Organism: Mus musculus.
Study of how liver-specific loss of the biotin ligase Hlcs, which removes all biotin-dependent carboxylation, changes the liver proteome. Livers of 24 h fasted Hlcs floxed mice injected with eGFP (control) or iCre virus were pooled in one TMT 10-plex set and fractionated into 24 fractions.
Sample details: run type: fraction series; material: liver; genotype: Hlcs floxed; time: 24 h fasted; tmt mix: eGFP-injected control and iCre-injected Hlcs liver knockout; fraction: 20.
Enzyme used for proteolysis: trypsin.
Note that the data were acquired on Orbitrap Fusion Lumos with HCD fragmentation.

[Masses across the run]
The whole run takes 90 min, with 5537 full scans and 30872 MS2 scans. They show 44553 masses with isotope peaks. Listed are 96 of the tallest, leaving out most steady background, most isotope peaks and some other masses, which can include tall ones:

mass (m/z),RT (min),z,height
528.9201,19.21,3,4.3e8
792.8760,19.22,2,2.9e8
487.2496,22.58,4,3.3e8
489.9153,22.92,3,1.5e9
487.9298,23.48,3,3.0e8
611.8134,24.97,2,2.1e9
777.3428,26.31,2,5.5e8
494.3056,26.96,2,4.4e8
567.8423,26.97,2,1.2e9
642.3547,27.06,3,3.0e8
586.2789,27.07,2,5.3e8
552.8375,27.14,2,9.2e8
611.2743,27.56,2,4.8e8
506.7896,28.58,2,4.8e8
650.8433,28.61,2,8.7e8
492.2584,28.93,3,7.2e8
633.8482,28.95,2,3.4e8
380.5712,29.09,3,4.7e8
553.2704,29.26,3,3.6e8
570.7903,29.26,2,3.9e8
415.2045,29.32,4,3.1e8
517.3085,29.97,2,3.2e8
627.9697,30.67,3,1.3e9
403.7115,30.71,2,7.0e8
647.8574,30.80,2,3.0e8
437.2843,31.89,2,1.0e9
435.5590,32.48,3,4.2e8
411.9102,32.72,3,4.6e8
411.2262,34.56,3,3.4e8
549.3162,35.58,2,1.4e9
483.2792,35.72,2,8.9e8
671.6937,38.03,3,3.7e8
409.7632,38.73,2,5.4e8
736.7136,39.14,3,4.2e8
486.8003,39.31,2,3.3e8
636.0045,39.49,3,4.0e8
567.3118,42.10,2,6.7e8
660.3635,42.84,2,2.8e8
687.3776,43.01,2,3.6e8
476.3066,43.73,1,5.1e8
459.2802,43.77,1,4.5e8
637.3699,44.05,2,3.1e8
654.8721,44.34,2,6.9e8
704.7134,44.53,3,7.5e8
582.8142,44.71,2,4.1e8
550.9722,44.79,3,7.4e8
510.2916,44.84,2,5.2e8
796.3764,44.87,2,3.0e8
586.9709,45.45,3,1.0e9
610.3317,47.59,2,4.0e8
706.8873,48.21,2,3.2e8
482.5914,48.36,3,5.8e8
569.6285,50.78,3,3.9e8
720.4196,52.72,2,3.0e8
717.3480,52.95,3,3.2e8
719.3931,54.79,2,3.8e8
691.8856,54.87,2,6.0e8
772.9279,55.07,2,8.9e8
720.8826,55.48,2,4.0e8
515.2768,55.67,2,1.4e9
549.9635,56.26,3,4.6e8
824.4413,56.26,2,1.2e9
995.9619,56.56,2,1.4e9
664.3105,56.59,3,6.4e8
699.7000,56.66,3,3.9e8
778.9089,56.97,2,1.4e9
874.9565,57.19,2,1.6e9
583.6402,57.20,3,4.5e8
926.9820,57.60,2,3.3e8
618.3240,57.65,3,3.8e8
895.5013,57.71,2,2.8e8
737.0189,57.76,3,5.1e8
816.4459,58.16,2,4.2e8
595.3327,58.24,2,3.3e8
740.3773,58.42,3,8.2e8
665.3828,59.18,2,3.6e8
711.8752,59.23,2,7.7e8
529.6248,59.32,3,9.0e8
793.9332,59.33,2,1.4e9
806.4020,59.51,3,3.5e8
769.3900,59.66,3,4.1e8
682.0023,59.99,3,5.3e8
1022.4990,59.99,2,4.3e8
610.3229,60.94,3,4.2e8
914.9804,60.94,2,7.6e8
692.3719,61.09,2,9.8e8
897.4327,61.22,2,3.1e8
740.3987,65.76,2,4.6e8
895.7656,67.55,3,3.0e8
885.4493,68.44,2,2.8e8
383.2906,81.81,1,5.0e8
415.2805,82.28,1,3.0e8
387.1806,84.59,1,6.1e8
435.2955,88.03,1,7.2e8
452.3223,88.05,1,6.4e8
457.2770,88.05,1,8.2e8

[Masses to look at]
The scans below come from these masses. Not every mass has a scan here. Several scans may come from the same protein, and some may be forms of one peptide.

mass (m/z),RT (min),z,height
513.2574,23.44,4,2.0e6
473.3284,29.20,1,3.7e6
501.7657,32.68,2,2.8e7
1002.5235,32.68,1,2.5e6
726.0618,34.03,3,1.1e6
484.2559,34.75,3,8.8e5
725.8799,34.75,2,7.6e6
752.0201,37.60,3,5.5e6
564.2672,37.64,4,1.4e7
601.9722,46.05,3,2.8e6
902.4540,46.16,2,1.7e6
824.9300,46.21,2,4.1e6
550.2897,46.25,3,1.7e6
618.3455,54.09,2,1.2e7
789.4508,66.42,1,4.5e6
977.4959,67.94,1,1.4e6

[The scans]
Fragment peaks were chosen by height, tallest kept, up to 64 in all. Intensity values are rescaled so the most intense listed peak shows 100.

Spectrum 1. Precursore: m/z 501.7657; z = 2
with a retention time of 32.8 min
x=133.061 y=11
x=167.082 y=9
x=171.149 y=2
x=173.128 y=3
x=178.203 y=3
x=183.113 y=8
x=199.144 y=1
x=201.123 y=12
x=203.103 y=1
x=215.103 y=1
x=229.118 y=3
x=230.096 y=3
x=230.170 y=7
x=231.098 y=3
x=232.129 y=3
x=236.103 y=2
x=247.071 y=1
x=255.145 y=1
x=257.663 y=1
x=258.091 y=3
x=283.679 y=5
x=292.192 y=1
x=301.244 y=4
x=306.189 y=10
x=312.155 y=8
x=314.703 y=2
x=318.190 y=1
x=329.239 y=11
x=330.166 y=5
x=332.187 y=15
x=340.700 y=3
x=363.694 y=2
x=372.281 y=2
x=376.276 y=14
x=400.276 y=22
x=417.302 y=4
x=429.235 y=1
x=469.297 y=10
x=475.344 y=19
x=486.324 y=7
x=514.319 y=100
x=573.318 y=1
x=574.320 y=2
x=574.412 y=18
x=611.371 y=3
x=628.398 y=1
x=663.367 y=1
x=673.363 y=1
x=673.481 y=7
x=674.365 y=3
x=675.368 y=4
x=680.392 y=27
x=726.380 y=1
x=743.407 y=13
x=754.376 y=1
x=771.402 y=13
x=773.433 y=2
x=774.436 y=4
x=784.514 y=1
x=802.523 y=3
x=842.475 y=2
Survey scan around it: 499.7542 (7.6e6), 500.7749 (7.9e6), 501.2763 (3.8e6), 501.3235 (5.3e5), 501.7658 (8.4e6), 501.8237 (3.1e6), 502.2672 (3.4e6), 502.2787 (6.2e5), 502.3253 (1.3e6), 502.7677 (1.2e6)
What each peak is: 133.061 = y1, 232.129 = y2, 329.239 = b1, 400.276 = b2, 514.319 = b3, 611.371 = b4, 771.402 = b5, 215.103 = y2-NH3, 754.376 = b5-NH3, 301.244 = a1, 372.281 = a2, 486.324 = a3, 743.407 = a5, 230.096 = int(PC[+57.0215]-CO), 258.091 = int(PC[+57.0215]), 230.170 = intact tag
ID: [+229.1629]-VANPC[+57.0215]VN
Confidence in the match: 99%

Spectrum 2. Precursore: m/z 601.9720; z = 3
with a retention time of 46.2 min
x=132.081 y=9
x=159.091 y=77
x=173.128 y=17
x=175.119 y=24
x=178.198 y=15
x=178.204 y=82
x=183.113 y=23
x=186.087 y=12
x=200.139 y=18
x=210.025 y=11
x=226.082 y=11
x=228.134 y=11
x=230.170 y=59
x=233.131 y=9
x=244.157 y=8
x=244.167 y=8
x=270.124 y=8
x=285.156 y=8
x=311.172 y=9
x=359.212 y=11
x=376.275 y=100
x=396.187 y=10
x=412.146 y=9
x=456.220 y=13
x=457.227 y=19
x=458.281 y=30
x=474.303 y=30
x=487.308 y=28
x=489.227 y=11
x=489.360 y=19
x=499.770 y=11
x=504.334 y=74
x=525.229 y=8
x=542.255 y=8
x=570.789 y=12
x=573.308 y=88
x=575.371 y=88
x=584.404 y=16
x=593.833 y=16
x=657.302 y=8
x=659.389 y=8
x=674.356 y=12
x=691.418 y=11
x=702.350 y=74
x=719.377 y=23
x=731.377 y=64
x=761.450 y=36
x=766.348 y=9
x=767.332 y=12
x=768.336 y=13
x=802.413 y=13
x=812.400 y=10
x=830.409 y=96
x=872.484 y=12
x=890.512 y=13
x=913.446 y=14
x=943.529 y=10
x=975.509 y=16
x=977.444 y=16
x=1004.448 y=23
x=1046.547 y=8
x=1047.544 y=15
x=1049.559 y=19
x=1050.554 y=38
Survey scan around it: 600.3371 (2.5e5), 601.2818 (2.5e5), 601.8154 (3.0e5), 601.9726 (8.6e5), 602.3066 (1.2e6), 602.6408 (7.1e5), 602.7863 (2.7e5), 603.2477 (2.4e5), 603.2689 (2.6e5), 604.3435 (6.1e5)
What each peak is: 376.275 = y1, 504.334 = y2, 575.371 = y3, 761.450 = y4, 228.134 = b2, 285.156 = b3, 542.255 = b5, 487.308 = y2-NH3, 244.157 = y2-NH3 2+, 872.484 = y5-NH3, 396.187 = b4-NH3, 525.229 = b5-NH3, 766.348 = b7-H2O, 767.332 = b7-NH3, 200.139 = a2, 159.091 = W immonium, 230.170 = intact tag
ID: QVGQENQMQWAQK[+229.1629]
Confidence in the match: 99%

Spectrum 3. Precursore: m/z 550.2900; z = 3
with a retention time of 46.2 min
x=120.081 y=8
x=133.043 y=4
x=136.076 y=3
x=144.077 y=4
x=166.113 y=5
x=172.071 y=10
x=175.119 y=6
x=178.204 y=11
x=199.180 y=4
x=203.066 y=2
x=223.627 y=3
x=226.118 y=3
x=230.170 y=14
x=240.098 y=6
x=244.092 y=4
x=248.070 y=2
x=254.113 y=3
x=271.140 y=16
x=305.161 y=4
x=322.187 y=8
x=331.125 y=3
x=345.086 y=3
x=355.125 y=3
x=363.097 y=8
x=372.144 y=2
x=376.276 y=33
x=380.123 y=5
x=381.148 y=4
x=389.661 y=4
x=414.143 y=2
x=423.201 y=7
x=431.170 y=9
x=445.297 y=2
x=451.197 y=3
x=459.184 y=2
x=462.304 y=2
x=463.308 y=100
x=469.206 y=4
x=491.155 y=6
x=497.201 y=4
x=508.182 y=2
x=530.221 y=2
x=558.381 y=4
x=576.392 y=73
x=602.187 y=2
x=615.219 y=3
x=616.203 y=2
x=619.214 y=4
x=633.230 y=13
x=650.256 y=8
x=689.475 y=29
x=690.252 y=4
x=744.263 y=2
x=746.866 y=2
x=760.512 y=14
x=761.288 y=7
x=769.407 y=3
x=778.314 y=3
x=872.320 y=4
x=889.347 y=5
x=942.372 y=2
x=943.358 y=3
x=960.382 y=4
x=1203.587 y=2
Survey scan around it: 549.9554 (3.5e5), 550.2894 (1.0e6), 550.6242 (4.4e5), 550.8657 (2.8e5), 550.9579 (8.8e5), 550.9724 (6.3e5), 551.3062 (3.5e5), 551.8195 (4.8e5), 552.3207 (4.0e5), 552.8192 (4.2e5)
What each peak is: 376.276 = y1, 463.308 = y2, 576.392 = y3, 689.475 = y4, 760.512 = y5, 172.071 = b2, 271.140 = b3, 431.170 = b4, 633.230 = b6, 761.288 = b7, 889.347 = b8, 960.382 = b9, 445.297 = y2-H2O, 558.381 = y3-H2O, 254.113 = b3-NH3, 414.143 = b4-NH3, 615.219 = b6-H2O, 616.203 = b6-NH3, 744.263 = b7-NH3, 872.320 = b8-NH3, 942.372 = b9-H2O, 943.358 = b9-NH3, 144.077 = a2, 203.066 = int(SD), 244.092 = int(DQ), 248.070 = int(C[+57.0215]S), 331.125 = int(SDQ), 345.086 = int(C[+57.0215]SD-H2O), 363.097 = int(C[+57.0215]SD), 459.184 = int(SDQQ), 491.155 = int(C[+57.0215]SDQ), 133.043 = C(cam) immonium, 230.170 = intact tag
ID: NGVC[+57.0215]SDQQALLSK[+229.1629]
Confidence in the match: 99%

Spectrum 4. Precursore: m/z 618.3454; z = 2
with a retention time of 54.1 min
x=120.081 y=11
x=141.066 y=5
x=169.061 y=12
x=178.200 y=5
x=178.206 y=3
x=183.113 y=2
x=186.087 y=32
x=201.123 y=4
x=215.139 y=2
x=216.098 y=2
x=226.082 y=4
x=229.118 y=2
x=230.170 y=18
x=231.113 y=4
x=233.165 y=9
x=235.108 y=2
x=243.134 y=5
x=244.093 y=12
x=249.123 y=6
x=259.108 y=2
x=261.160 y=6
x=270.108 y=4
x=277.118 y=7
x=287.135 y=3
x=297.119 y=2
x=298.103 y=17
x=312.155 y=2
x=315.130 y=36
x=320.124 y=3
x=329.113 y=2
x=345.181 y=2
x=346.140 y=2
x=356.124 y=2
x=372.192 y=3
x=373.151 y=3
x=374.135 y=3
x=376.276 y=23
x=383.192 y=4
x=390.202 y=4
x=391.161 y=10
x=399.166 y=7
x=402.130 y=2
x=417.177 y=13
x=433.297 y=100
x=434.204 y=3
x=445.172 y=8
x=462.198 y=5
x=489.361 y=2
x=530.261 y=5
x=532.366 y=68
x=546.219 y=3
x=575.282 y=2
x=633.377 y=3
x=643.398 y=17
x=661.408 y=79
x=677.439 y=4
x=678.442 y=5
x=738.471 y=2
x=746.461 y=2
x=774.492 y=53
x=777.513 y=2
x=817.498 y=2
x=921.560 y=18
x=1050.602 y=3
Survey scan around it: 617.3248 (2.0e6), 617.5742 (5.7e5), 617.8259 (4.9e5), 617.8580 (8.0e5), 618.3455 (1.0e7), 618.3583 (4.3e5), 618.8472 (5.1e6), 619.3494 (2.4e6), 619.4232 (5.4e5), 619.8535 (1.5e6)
What each peak is: 376.276 = y1, 433.297 = y2, 532.366 = y3, 661.408 = y4, 774.492 = y5, 921.560 = y6, 1050.602 = y7, 186.087 = b2, 315.130 = b3, 462.198 = b4, 575.282 = b5, 643.398 = y4-H2O, 169.061 = b2-NH3, 297.119 = b3-H2O, 298.103 = b3-NH3, 445.172 = b4-NH3, 287.135 = a3, 434.204 = a4, 201.123 = int(EV-CO), 215.139 = int(LE-CO), 216.098 = int(NE-CO), 226.082 = int(NE-H2O), 229.118 = int(EV), 233.165 = int(FL-CO), 243.134 = int(LE), 244.093 = int(NE), 249.123 = int(EF-CO), 259.108 = int(EF-H2O), 261.160 = int(FL), 277.118 = int(EF), 372.192 = int(EFL-H2O), 373.151 = int(NEF-H2O), 390.202 = int(EFL), 391.161 = int(NEF), 120.081 = F immonium, 230.170 = intact tag
ID: ANEFLEVGK[+229.1629]
Confidence in the match: 99%

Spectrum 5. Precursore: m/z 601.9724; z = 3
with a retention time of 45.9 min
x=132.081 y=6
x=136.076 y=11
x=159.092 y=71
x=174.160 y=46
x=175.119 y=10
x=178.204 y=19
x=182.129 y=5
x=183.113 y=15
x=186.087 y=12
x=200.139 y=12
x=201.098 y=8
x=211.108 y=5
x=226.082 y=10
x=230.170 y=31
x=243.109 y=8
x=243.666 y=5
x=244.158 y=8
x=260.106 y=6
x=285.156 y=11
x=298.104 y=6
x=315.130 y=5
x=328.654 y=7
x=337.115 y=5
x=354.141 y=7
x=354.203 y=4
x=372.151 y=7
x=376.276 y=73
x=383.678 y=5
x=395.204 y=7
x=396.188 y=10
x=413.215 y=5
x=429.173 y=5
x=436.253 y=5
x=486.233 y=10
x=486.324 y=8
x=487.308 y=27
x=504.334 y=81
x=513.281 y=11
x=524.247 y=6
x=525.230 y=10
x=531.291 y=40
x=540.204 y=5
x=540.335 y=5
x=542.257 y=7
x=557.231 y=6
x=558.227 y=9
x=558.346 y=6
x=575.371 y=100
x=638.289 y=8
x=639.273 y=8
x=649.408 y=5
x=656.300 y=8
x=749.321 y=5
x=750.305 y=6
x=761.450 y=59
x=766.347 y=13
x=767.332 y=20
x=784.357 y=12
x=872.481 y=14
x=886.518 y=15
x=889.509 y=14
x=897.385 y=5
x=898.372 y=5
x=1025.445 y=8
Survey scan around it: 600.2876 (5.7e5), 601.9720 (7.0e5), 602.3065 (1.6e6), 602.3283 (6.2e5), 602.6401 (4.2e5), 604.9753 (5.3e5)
Same precursor as scan 2 and at about the same time. Shared peaks include that scan's b3, b5, y1, y2, y3 and y4.
What each peak is: 376.276 = y1, 504.334 = y2, 575.371 = y3, 761.450 = y4, 889.509 = y5, 285.156 = b3, 413.215 = b4, 542.257 = b5, 656.300 = b6, 784.357 = b7, 486.324 = y2-H2O, 487.308 = y2-NH3, 244.158 = y2-NH3 2+, 558.346 = y3-NH3, 872.481 = y5-NH3, 211.108 = b2-NH3, 395.204 = b4-H2O, 396.188 = b4-NH3, 524.247 = b5-H2O, 525.230 = b5-NH3, 638.289 = b6-H2O, 639.273 = b6-NH3, 766.347 = b7-H2O, 767.332 = b7-NH3, 897.385 = b8-H2O, 898.372 = b8-NH3, 1025.445 = b9-H2O, 200.139 = a2, 186.087 = int(GQ), 243.109 = int(NQ), 260.106 = int(QM), 315.130 = int(GQE), 354.141 = int(QEN-H2O), 372.151 = int(QEN), 429.173 = int(GQEN), 159.092 = W immonium, 230.170 = intact tag
ID: QVGQENQMQWAQK[+229.1629]
Confidence in the match: 99%

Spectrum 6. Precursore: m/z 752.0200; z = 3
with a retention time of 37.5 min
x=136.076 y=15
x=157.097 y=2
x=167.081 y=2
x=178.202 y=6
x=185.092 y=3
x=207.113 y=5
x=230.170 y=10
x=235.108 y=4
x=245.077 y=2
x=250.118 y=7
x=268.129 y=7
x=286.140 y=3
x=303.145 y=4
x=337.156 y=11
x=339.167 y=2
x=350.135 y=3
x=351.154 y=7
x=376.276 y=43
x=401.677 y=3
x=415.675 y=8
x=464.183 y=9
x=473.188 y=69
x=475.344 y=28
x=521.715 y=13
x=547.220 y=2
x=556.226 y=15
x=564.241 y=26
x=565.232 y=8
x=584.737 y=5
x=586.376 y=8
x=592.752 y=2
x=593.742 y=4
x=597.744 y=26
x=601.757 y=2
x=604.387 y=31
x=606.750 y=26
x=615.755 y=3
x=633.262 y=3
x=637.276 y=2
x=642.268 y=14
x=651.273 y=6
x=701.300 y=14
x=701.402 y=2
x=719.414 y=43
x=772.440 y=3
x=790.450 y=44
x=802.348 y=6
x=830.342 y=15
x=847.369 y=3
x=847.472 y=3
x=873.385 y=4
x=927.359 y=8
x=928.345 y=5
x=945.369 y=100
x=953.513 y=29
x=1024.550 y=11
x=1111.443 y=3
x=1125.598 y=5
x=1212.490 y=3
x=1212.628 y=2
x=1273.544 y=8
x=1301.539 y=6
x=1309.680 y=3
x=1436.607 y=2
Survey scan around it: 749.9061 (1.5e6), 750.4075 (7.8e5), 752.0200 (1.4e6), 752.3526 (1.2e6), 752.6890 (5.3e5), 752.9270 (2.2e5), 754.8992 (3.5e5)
What each peak is: 376.276 = y1, 475.344 = y2, 604.387 = y3, 719.414 = y4, 790.450 = y5, 953.513 = y6, 1024.550 = y7, 1125.598 = y8, 1212.628 = y9, 1309.680 = y10, 564.241 = b4, 701.300 = b5, 351.154 = b5 2+, 830.342 = b6, 415.675 = b6 2+, 945.369 = b7, 473.188 = b7 2+, 521.715 = b8 2+, 565.232 = b9 2+, 615.755 = b10 2+, 1301.539 = b11, 651.273 = b11 2+, 586.376 = y3-H2O, 701.402 = y4-H2O, 772.440 = y5-H2O, 303.145 = b2-NH3, 547.220 = b4-NH3, 927.359 = b7-H2O, 928.345 = b7-NH3, 464.183 = b7-H2O 2+, 1111.443 = b9-H2O, 556.226 = b9-H2O 2+, 1212.490 = b10-H2O, 606.750 = b10-H2O 2+, 642.268 = b11-H2O 2+, 802.348 = a6, 1273.544 = a11, 157.097 = int(PS-CO), 167.081 = int(PS-H2O), 185.092 = int(PS), 207.113 = int(AY-CO), 235.108 = int(AY), 245.077 = int(ED), 268.129 = int(PST-H2O), 286.140 = int(PST), 350.135 = int(YAD), 136.076 = Y immonium, 230.170 = intact tag
ID: YREDHEDPSTAYADEVK[+229.1629]
Confidence in the match: 99%

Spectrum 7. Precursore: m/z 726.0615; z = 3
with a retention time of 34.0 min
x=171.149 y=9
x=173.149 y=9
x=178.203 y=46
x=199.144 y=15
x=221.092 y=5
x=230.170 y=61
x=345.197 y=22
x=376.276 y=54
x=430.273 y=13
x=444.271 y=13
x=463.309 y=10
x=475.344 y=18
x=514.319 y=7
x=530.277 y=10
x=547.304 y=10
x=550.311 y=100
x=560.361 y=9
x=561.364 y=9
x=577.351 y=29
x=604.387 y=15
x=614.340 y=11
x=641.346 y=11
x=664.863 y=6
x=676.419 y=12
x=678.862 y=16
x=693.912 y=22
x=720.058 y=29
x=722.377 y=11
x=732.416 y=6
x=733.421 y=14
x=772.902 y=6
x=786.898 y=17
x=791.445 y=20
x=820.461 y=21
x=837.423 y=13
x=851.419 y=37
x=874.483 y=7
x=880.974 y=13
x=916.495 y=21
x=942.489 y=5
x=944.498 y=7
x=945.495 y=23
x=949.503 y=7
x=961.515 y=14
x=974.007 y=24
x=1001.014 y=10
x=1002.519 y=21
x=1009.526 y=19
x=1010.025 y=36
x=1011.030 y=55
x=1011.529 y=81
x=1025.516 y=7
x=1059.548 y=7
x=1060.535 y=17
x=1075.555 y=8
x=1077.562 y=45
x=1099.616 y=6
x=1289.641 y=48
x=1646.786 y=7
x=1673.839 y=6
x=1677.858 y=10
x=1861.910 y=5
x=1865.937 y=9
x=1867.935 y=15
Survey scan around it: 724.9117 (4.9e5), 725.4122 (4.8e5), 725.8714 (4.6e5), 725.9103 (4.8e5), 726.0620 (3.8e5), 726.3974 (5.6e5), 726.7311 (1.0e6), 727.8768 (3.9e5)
What each peak is: 376.276 = y1, 475.344 = y2, 604.387 = y3, 820.461 = y5, 949.503 = y6, 1077.562 = y7, 1289.641 = y9, 880.974 = y12 2+, 916.495 = y13 2+, 345.197 = b1, 530.277 = b4, 444.271 = b5 2+, 1099.616 = b7, 550.311 = b7 2+, 614.340 = b8 2+, 678.862 = b9 2+, 722.377 = b10 2+, 786.898 = b11 2+, 851.419 = b12 2+, 1059.548 = y7-H2O, 1060.535 = y7-NH3, 720.058 = prec-H2O 3+, 230.170 = intact tag
ID: [+229.1629]-DAGGK[+229.1629]PDQESEEVK[+229.1629]
Confidence in the match: 99%

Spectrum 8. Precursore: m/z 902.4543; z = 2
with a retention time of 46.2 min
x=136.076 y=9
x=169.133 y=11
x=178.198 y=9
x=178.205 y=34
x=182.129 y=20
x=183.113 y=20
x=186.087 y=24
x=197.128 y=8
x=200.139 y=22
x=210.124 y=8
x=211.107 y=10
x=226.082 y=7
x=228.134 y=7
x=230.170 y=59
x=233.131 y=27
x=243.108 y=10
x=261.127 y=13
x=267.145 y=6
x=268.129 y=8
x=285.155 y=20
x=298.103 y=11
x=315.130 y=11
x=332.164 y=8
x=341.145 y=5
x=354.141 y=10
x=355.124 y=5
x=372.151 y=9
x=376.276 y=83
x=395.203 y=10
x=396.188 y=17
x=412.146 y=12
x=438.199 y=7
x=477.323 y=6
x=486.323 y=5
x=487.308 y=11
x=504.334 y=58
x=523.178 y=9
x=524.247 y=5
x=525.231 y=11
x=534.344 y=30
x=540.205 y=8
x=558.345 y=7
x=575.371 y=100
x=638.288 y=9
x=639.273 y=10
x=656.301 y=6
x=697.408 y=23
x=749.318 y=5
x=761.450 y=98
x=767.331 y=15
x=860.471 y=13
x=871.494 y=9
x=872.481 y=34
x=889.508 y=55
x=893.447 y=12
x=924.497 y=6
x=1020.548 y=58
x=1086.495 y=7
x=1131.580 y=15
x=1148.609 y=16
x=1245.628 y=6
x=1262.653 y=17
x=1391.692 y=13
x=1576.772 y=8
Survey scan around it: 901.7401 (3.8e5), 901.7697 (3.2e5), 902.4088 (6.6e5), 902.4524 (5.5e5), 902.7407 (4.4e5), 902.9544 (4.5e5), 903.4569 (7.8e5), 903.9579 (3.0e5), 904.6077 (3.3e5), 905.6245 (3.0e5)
The same neutral mass as scan 2, at another charge and at about the same time. Shared peaks include that scan's b2, b3, y1, y2, y3 and y4.
What each peak is: 376.276 = y1, 504.334 = y2, 575.371 = y3, 761.450 = y4, 889.508 = y5, 1020.548 = y6, 1148.609 = y7, 1262.653 = y8, 1391.692 = y9, 1576.772 = y11, 228.134 = b2, 285.155 = b3, 656.301 = b6, 486.323 = y2-H2O, 487.308 = y2-NH3, 558.345 = y3-NH3, 872.481 = y5-NH3, 1131.580 = y7-NH3, 1245.628 = y8-NH3, 210.124 = b2-H2O, 211.107 = b2-NH3, 267.145 = b3-H2O, 268.129 = b3-NH3, 395.203 = b4-H2O, 396.188 = b4-NH3, 524.247 = b5-H2O, 525.231 = b5-NH3, 638.288 = b6-H2O, 639.273 = b6-NH3, 767.331 = b7-NH3, 200.139 = a2, 893.447 = prec-H2O 2+, 186.087 = int(GQ), 243.108 = int(NQ), 315.130 = int(GQE), 354.141 = int(QEN-H2O), 372.151 = int(QEN), 230.170 = intact tag
ID: QVGQENQMQWAQK[+229.1629]
Confidence in the match: 99%

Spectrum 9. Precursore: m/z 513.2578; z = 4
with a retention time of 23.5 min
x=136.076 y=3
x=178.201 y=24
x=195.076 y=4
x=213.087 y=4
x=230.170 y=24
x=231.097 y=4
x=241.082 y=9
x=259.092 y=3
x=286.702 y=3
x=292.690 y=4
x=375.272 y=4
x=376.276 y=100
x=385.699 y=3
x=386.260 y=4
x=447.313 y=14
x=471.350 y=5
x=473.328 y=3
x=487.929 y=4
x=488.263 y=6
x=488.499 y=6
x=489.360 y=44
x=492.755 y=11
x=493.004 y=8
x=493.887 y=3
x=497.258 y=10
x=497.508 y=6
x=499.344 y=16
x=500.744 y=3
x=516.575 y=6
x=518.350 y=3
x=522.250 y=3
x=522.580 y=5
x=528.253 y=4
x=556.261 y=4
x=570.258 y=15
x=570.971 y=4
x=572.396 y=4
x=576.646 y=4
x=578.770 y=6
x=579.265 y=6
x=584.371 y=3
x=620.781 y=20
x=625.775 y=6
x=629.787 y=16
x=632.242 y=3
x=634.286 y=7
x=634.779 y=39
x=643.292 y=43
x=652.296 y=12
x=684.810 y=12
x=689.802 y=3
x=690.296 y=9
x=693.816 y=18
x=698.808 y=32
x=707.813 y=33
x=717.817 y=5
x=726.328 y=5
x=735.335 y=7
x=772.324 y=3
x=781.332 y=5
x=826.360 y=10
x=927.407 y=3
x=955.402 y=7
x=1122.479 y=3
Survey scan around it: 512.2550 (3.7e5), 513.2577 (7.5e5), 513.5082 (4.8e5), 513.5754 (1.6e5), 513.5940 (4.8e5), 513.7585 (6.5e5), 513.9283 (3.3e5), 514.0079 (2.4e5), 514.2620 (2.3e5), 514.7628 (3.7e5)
What each peak is: 376.276 = y1, 489.360 = y2, 259.092 = b2, 579.265 = b9 2+, 707.813 = b11 2+, 781.332 = b12 2+, 471.350 = y2-H2O, 572.396 = y3-CH4SO, 241.082 = b2-H2O, 570.258 = b9-H2O 2+, 634.779 = b10-H2O 2+, 698.808 = b11-H2O 2+, 772.324 = b12-H2O 2+, 231.097 = a2, 497.258 = prec-CH4SO 4+, 230.170 = intact tag, 497.508 = prec-CH4SO 4+ iso1
ID: EEEEQRRAEEQM[+15.9949]LK[+229.1629]
Confidence in the match: 70%

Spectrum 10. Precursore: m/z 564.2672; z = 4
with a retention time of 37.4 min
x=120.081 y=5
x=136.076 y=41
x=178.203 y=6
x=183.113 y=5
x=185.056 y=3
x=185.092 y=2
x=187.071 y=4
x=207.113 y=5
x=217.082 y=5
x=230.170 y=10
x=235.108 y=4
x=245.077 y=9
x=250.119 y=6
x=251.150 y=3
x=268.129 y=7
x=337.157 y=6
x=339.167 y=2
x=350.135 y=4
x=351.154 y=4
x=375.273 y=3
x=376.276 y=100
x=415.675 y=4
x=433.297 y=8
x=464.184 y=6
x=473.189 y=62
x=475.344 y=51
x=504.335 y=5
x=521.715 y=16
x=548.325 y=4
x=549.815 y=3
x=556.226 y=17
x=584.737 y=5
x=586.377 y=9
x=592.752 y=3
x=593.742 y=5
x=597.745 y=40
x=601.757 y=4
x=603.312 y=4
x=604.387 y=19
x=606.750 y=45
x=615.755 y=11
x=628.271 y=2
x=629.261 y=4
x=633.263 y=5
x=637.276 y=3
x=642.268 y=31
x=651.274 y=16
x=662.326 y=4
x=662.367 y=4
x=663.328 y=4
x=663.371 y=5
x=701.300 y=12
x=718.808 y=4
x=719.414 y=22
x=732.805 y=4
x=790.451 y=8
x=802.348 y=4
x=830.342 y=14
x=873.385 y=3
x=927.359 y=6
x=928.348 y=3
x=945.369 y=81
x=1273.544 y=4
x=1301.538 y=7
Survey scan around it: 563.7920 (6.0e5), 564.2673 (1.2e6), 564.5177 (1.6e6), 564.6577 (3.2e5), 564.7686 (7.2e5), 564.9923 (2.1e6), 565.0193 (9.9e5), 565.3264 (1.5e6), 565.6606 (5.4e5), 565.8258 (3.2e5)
The same neutral mass as scan 6, at another charge and at about the same time. Shared peaks include scan 6's b10 2+, b11, b11 2+, y1, y2, y3, y4 and y5.
What each peak is: 376.276 = y1, 475.344 = y2, 604.387 = y3, 719.414 = y4, 790.451 = y5, 701.300 = b5, 351.154 = b5 2+, 830.342 = b6, 415.675 = b6 2+, 945.369 = b7, 473.189 = b7 2+, 521.715 = b8 2+, 615.755 = b10 2+, 1301.538 = b11, 651.274 = b11 2+, 732.805 = b12 2+, 586.377 = y3-H2O, 927.359 = b7-H2O, 928.348 = b7-NH3, 464.184 = b7-H2O 2+, 556.226 = b9-H2O 2+, 606.750 = b10-H2O 2+, 642.268 = b11-H2O 2+, 802.348 = a6, 1273.544 = a11, 185.092 = int(PS), 187.071 = int(AD), 207.113 = int(AY-CO), 217.082 = int(ED-CO), 235.108 = int(AY), 245.077 = int(ED), 350.135 = int(YAD), 136.076 = Y immonium, 230.170 = intact tag
ID: YREDHEDPSTAYADEVK[+229.1629]
Confidence in the match: 99%

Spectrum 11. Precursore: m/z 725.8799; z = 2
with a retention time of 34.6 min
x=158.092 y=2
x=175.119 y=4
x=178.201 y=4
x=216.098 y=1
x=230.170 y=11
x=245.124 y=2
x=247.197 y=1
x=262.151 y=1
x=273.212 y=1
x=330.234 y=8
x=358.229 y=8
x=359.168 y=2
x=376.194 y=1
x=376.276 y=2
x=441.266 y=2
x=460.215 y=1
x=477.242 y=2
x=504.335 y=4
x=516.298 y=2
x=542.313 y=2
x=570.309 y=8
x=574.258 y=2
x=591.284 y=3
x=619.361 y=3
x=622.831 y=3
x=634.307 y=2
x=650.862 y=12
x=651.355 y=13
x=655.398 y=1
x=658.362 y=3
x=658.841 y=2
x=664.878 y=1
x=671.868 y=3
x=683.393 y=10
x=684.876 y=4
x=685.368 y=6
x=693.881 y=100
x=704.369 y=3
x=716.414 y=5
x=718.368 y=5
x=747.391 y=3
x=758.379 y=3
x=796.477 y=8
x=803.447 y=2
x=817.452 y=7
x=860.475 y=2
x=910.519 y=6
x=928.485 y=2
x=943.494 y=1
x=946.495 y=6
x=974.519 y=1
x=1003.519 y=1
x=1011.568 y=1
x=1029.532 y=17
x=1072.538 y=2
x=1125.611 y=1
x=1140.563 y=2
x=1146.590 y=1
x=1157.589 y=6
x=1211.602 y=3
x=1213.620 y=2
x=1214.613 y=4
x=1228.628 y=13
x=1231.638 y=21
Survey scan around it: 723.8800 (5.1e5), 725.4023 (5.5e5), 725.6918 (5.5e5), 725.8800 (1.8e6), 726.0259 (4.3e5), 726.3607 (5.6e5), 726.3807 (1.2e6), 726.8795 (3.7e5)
What each peak is: 175.119 = y1, 262.151 = y2, 376.194 = y3, 477.242 = y4, 591.284 = y5, 704.369 = y6, 817.452 = y7, 946.495 = y8, 358.229 = b1, 634.307 = b3, 747.391 = b4, 860.475 = b5, 974.519 = b6, 158.092 = y1-NH3, 245.124 = y2-NH3, 359.168 = y3-NH3, 460.215 = y4-NH3, 574.258 = y5-NH3, 928.485 = y8-H2O, 1029.532 = y9-CH4SO, 441.266 = b2-CH4SO, 570.309 = b3-CH4SO, 683.393 = b4-CH4SO, 796.477 = b5-CH4SO, 910.519 = b6-CH4SO, 1011.568 = b7-CH4SO, 1125.611 = b8-CH4SO, 330.234 = a1, 693.881 = prec-CH4SO 2+, 230.170 = intact tag
ID: [+229.1629]-QM[+15.9949]ELLNTNSR
Confidence in the match: 99%

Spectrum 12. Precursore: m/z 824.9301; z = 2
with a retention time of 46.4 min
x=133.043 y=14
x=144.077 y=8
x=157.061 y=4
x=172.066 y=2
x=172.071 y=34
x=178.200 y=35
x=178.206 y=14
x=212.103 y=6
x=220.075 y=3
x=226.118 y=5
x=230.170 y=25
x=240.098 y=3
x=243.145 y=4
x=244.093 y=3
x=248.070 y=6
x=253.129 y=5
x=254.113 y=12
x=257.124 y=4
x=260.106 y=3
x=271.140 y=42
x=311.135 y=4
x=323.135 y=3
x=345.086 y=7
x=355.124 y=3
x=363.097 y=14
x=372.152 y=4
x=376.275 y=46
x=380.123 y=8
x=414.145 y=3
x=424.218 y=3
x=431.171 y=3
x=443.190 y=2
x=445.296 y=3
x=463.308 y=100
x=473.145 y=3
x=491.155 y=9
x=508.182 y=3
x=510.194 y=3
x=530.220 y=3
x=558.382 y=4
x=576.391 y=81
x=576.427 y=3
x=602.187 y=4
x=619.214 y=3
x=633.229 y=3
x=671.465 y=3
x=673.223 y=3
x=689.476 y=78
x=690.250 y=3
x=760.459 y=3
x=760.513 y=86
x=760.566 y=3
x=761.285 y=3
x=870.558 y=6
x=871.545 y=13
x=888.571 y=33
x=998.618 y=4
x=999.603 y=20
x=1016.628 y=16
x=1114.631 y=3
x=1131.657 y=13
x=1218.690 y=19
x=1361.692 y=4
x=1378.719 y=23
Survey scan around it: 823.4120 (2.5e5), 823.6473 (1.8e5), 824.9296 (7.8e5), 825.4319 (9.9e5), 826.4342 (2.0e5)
Same neutral mass as scan 3, at another charge and at about the same time. The peaks in common include scan 3's b4, b6, b7, y1, y2, y3, y4 and y5.
What each peak is: 376.275 = y1, 463.308 = y2, 576.391 = y3, 689.476 = y4, 760.513 = y5, 888.571 = y6, 1016.628 = y7, 1131.657 = y8, 1218.690 = y9, 1378.719 = y10, 172.071 = b2, 271.140 = b3, 431.171 = b4, 633.229 = b6, 761.285 = b7, 445.296 = y2-H2O, 558.382 = y3-H2O, 671.465 = y4-H2O, 870.558 = y6-H2O, 871.545 = y6-NH3, 998.618 = y7-H2O, 999.603 = y7-NH3, 1114.631 = y8-NH3, 1361.692 = y10-NH3, 253.129 = b3-H2O, 254.113 = b3-NH3, 414.145 = b4-NH3, 144.077 = a2, 243.145 = a3, 220.075 = int(C[+57.0215]S-CO), 244.093 = int(DQ), 248.070 = int(C[+57.0215]S), 257.124 = int(QQ), 260.106 = int(VC[+57.0215]), 345.086 = int(C[+57.0215]SD-H2O), 363.097 = int(C[+57.0215]SD), 372.152 = int(DQQ), 443.190 = int(DQQA), 491.155 = int(C[+57.0215]SDQ), 133.043 = C(cam) immonium, 230.170 = intact tag
ID: NGVC[+57.0215]SDQQALLSK[+229.1629]
Confidence in the match: 99%

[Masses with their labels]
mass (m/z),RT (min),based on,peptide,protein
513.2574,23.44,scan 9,EEEEQRRAEEQM[+15.9949]LK[+229.1629] (uncertain),"Eif3a, if the peptide is right"
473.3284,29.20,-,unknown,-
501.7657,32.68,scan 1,[+229.1629]-VANPC[+57.0215]VN,Serpinc1
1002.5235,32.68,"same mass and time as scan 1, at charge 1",[+229.1629]-VANPC[+57.0215]VN,Serpinc1
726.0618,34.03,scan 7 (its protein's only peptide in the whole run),[+229.1629]-DAGGK[+229.1629]PDQESEEVK[+229.1629],Phf3 (rests on one peptide)
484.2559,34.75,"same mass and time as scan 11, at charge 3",[+229.1629]-QM[+15.9949]ELLNTNSR,Etnppl
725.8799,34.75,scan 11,[+229.1629]-QM[+15.9949]ELLNTNSR,Etnppl
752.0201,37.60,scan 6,YREDHEDPSTAYADEVK[+229.1629],Etnppl
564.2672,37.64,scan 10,YREDHEDPSTAYADEVK[+229.1629],Etnppl
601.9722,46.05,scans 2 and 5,QVGQENQMQWAQK[+229.1629],Gstz1
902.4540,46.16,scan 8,QVGQENQMQWAQK[+229.1629],Gstz1
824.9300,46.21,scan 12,NGVC[+57.0215]SDQQALLSK[+229.1629],Etnppl
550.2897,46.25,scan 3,NGVC[+57.0215]SDQQALLSK[+229.1629],Etnppl
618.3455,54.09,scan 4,ANEFLEVGK[+229.1629],Eif3a
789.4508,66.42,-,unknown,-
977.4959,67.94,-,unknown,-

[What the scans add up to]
- Scans 3, 6, 10, 11 and 12: 3 peptides of Ethanolamine-phosphate phospho-lyase (Etnppl, Q8BWU8). These scans cover residues 73-82, 178-194 and 483-495 of its 499 residues.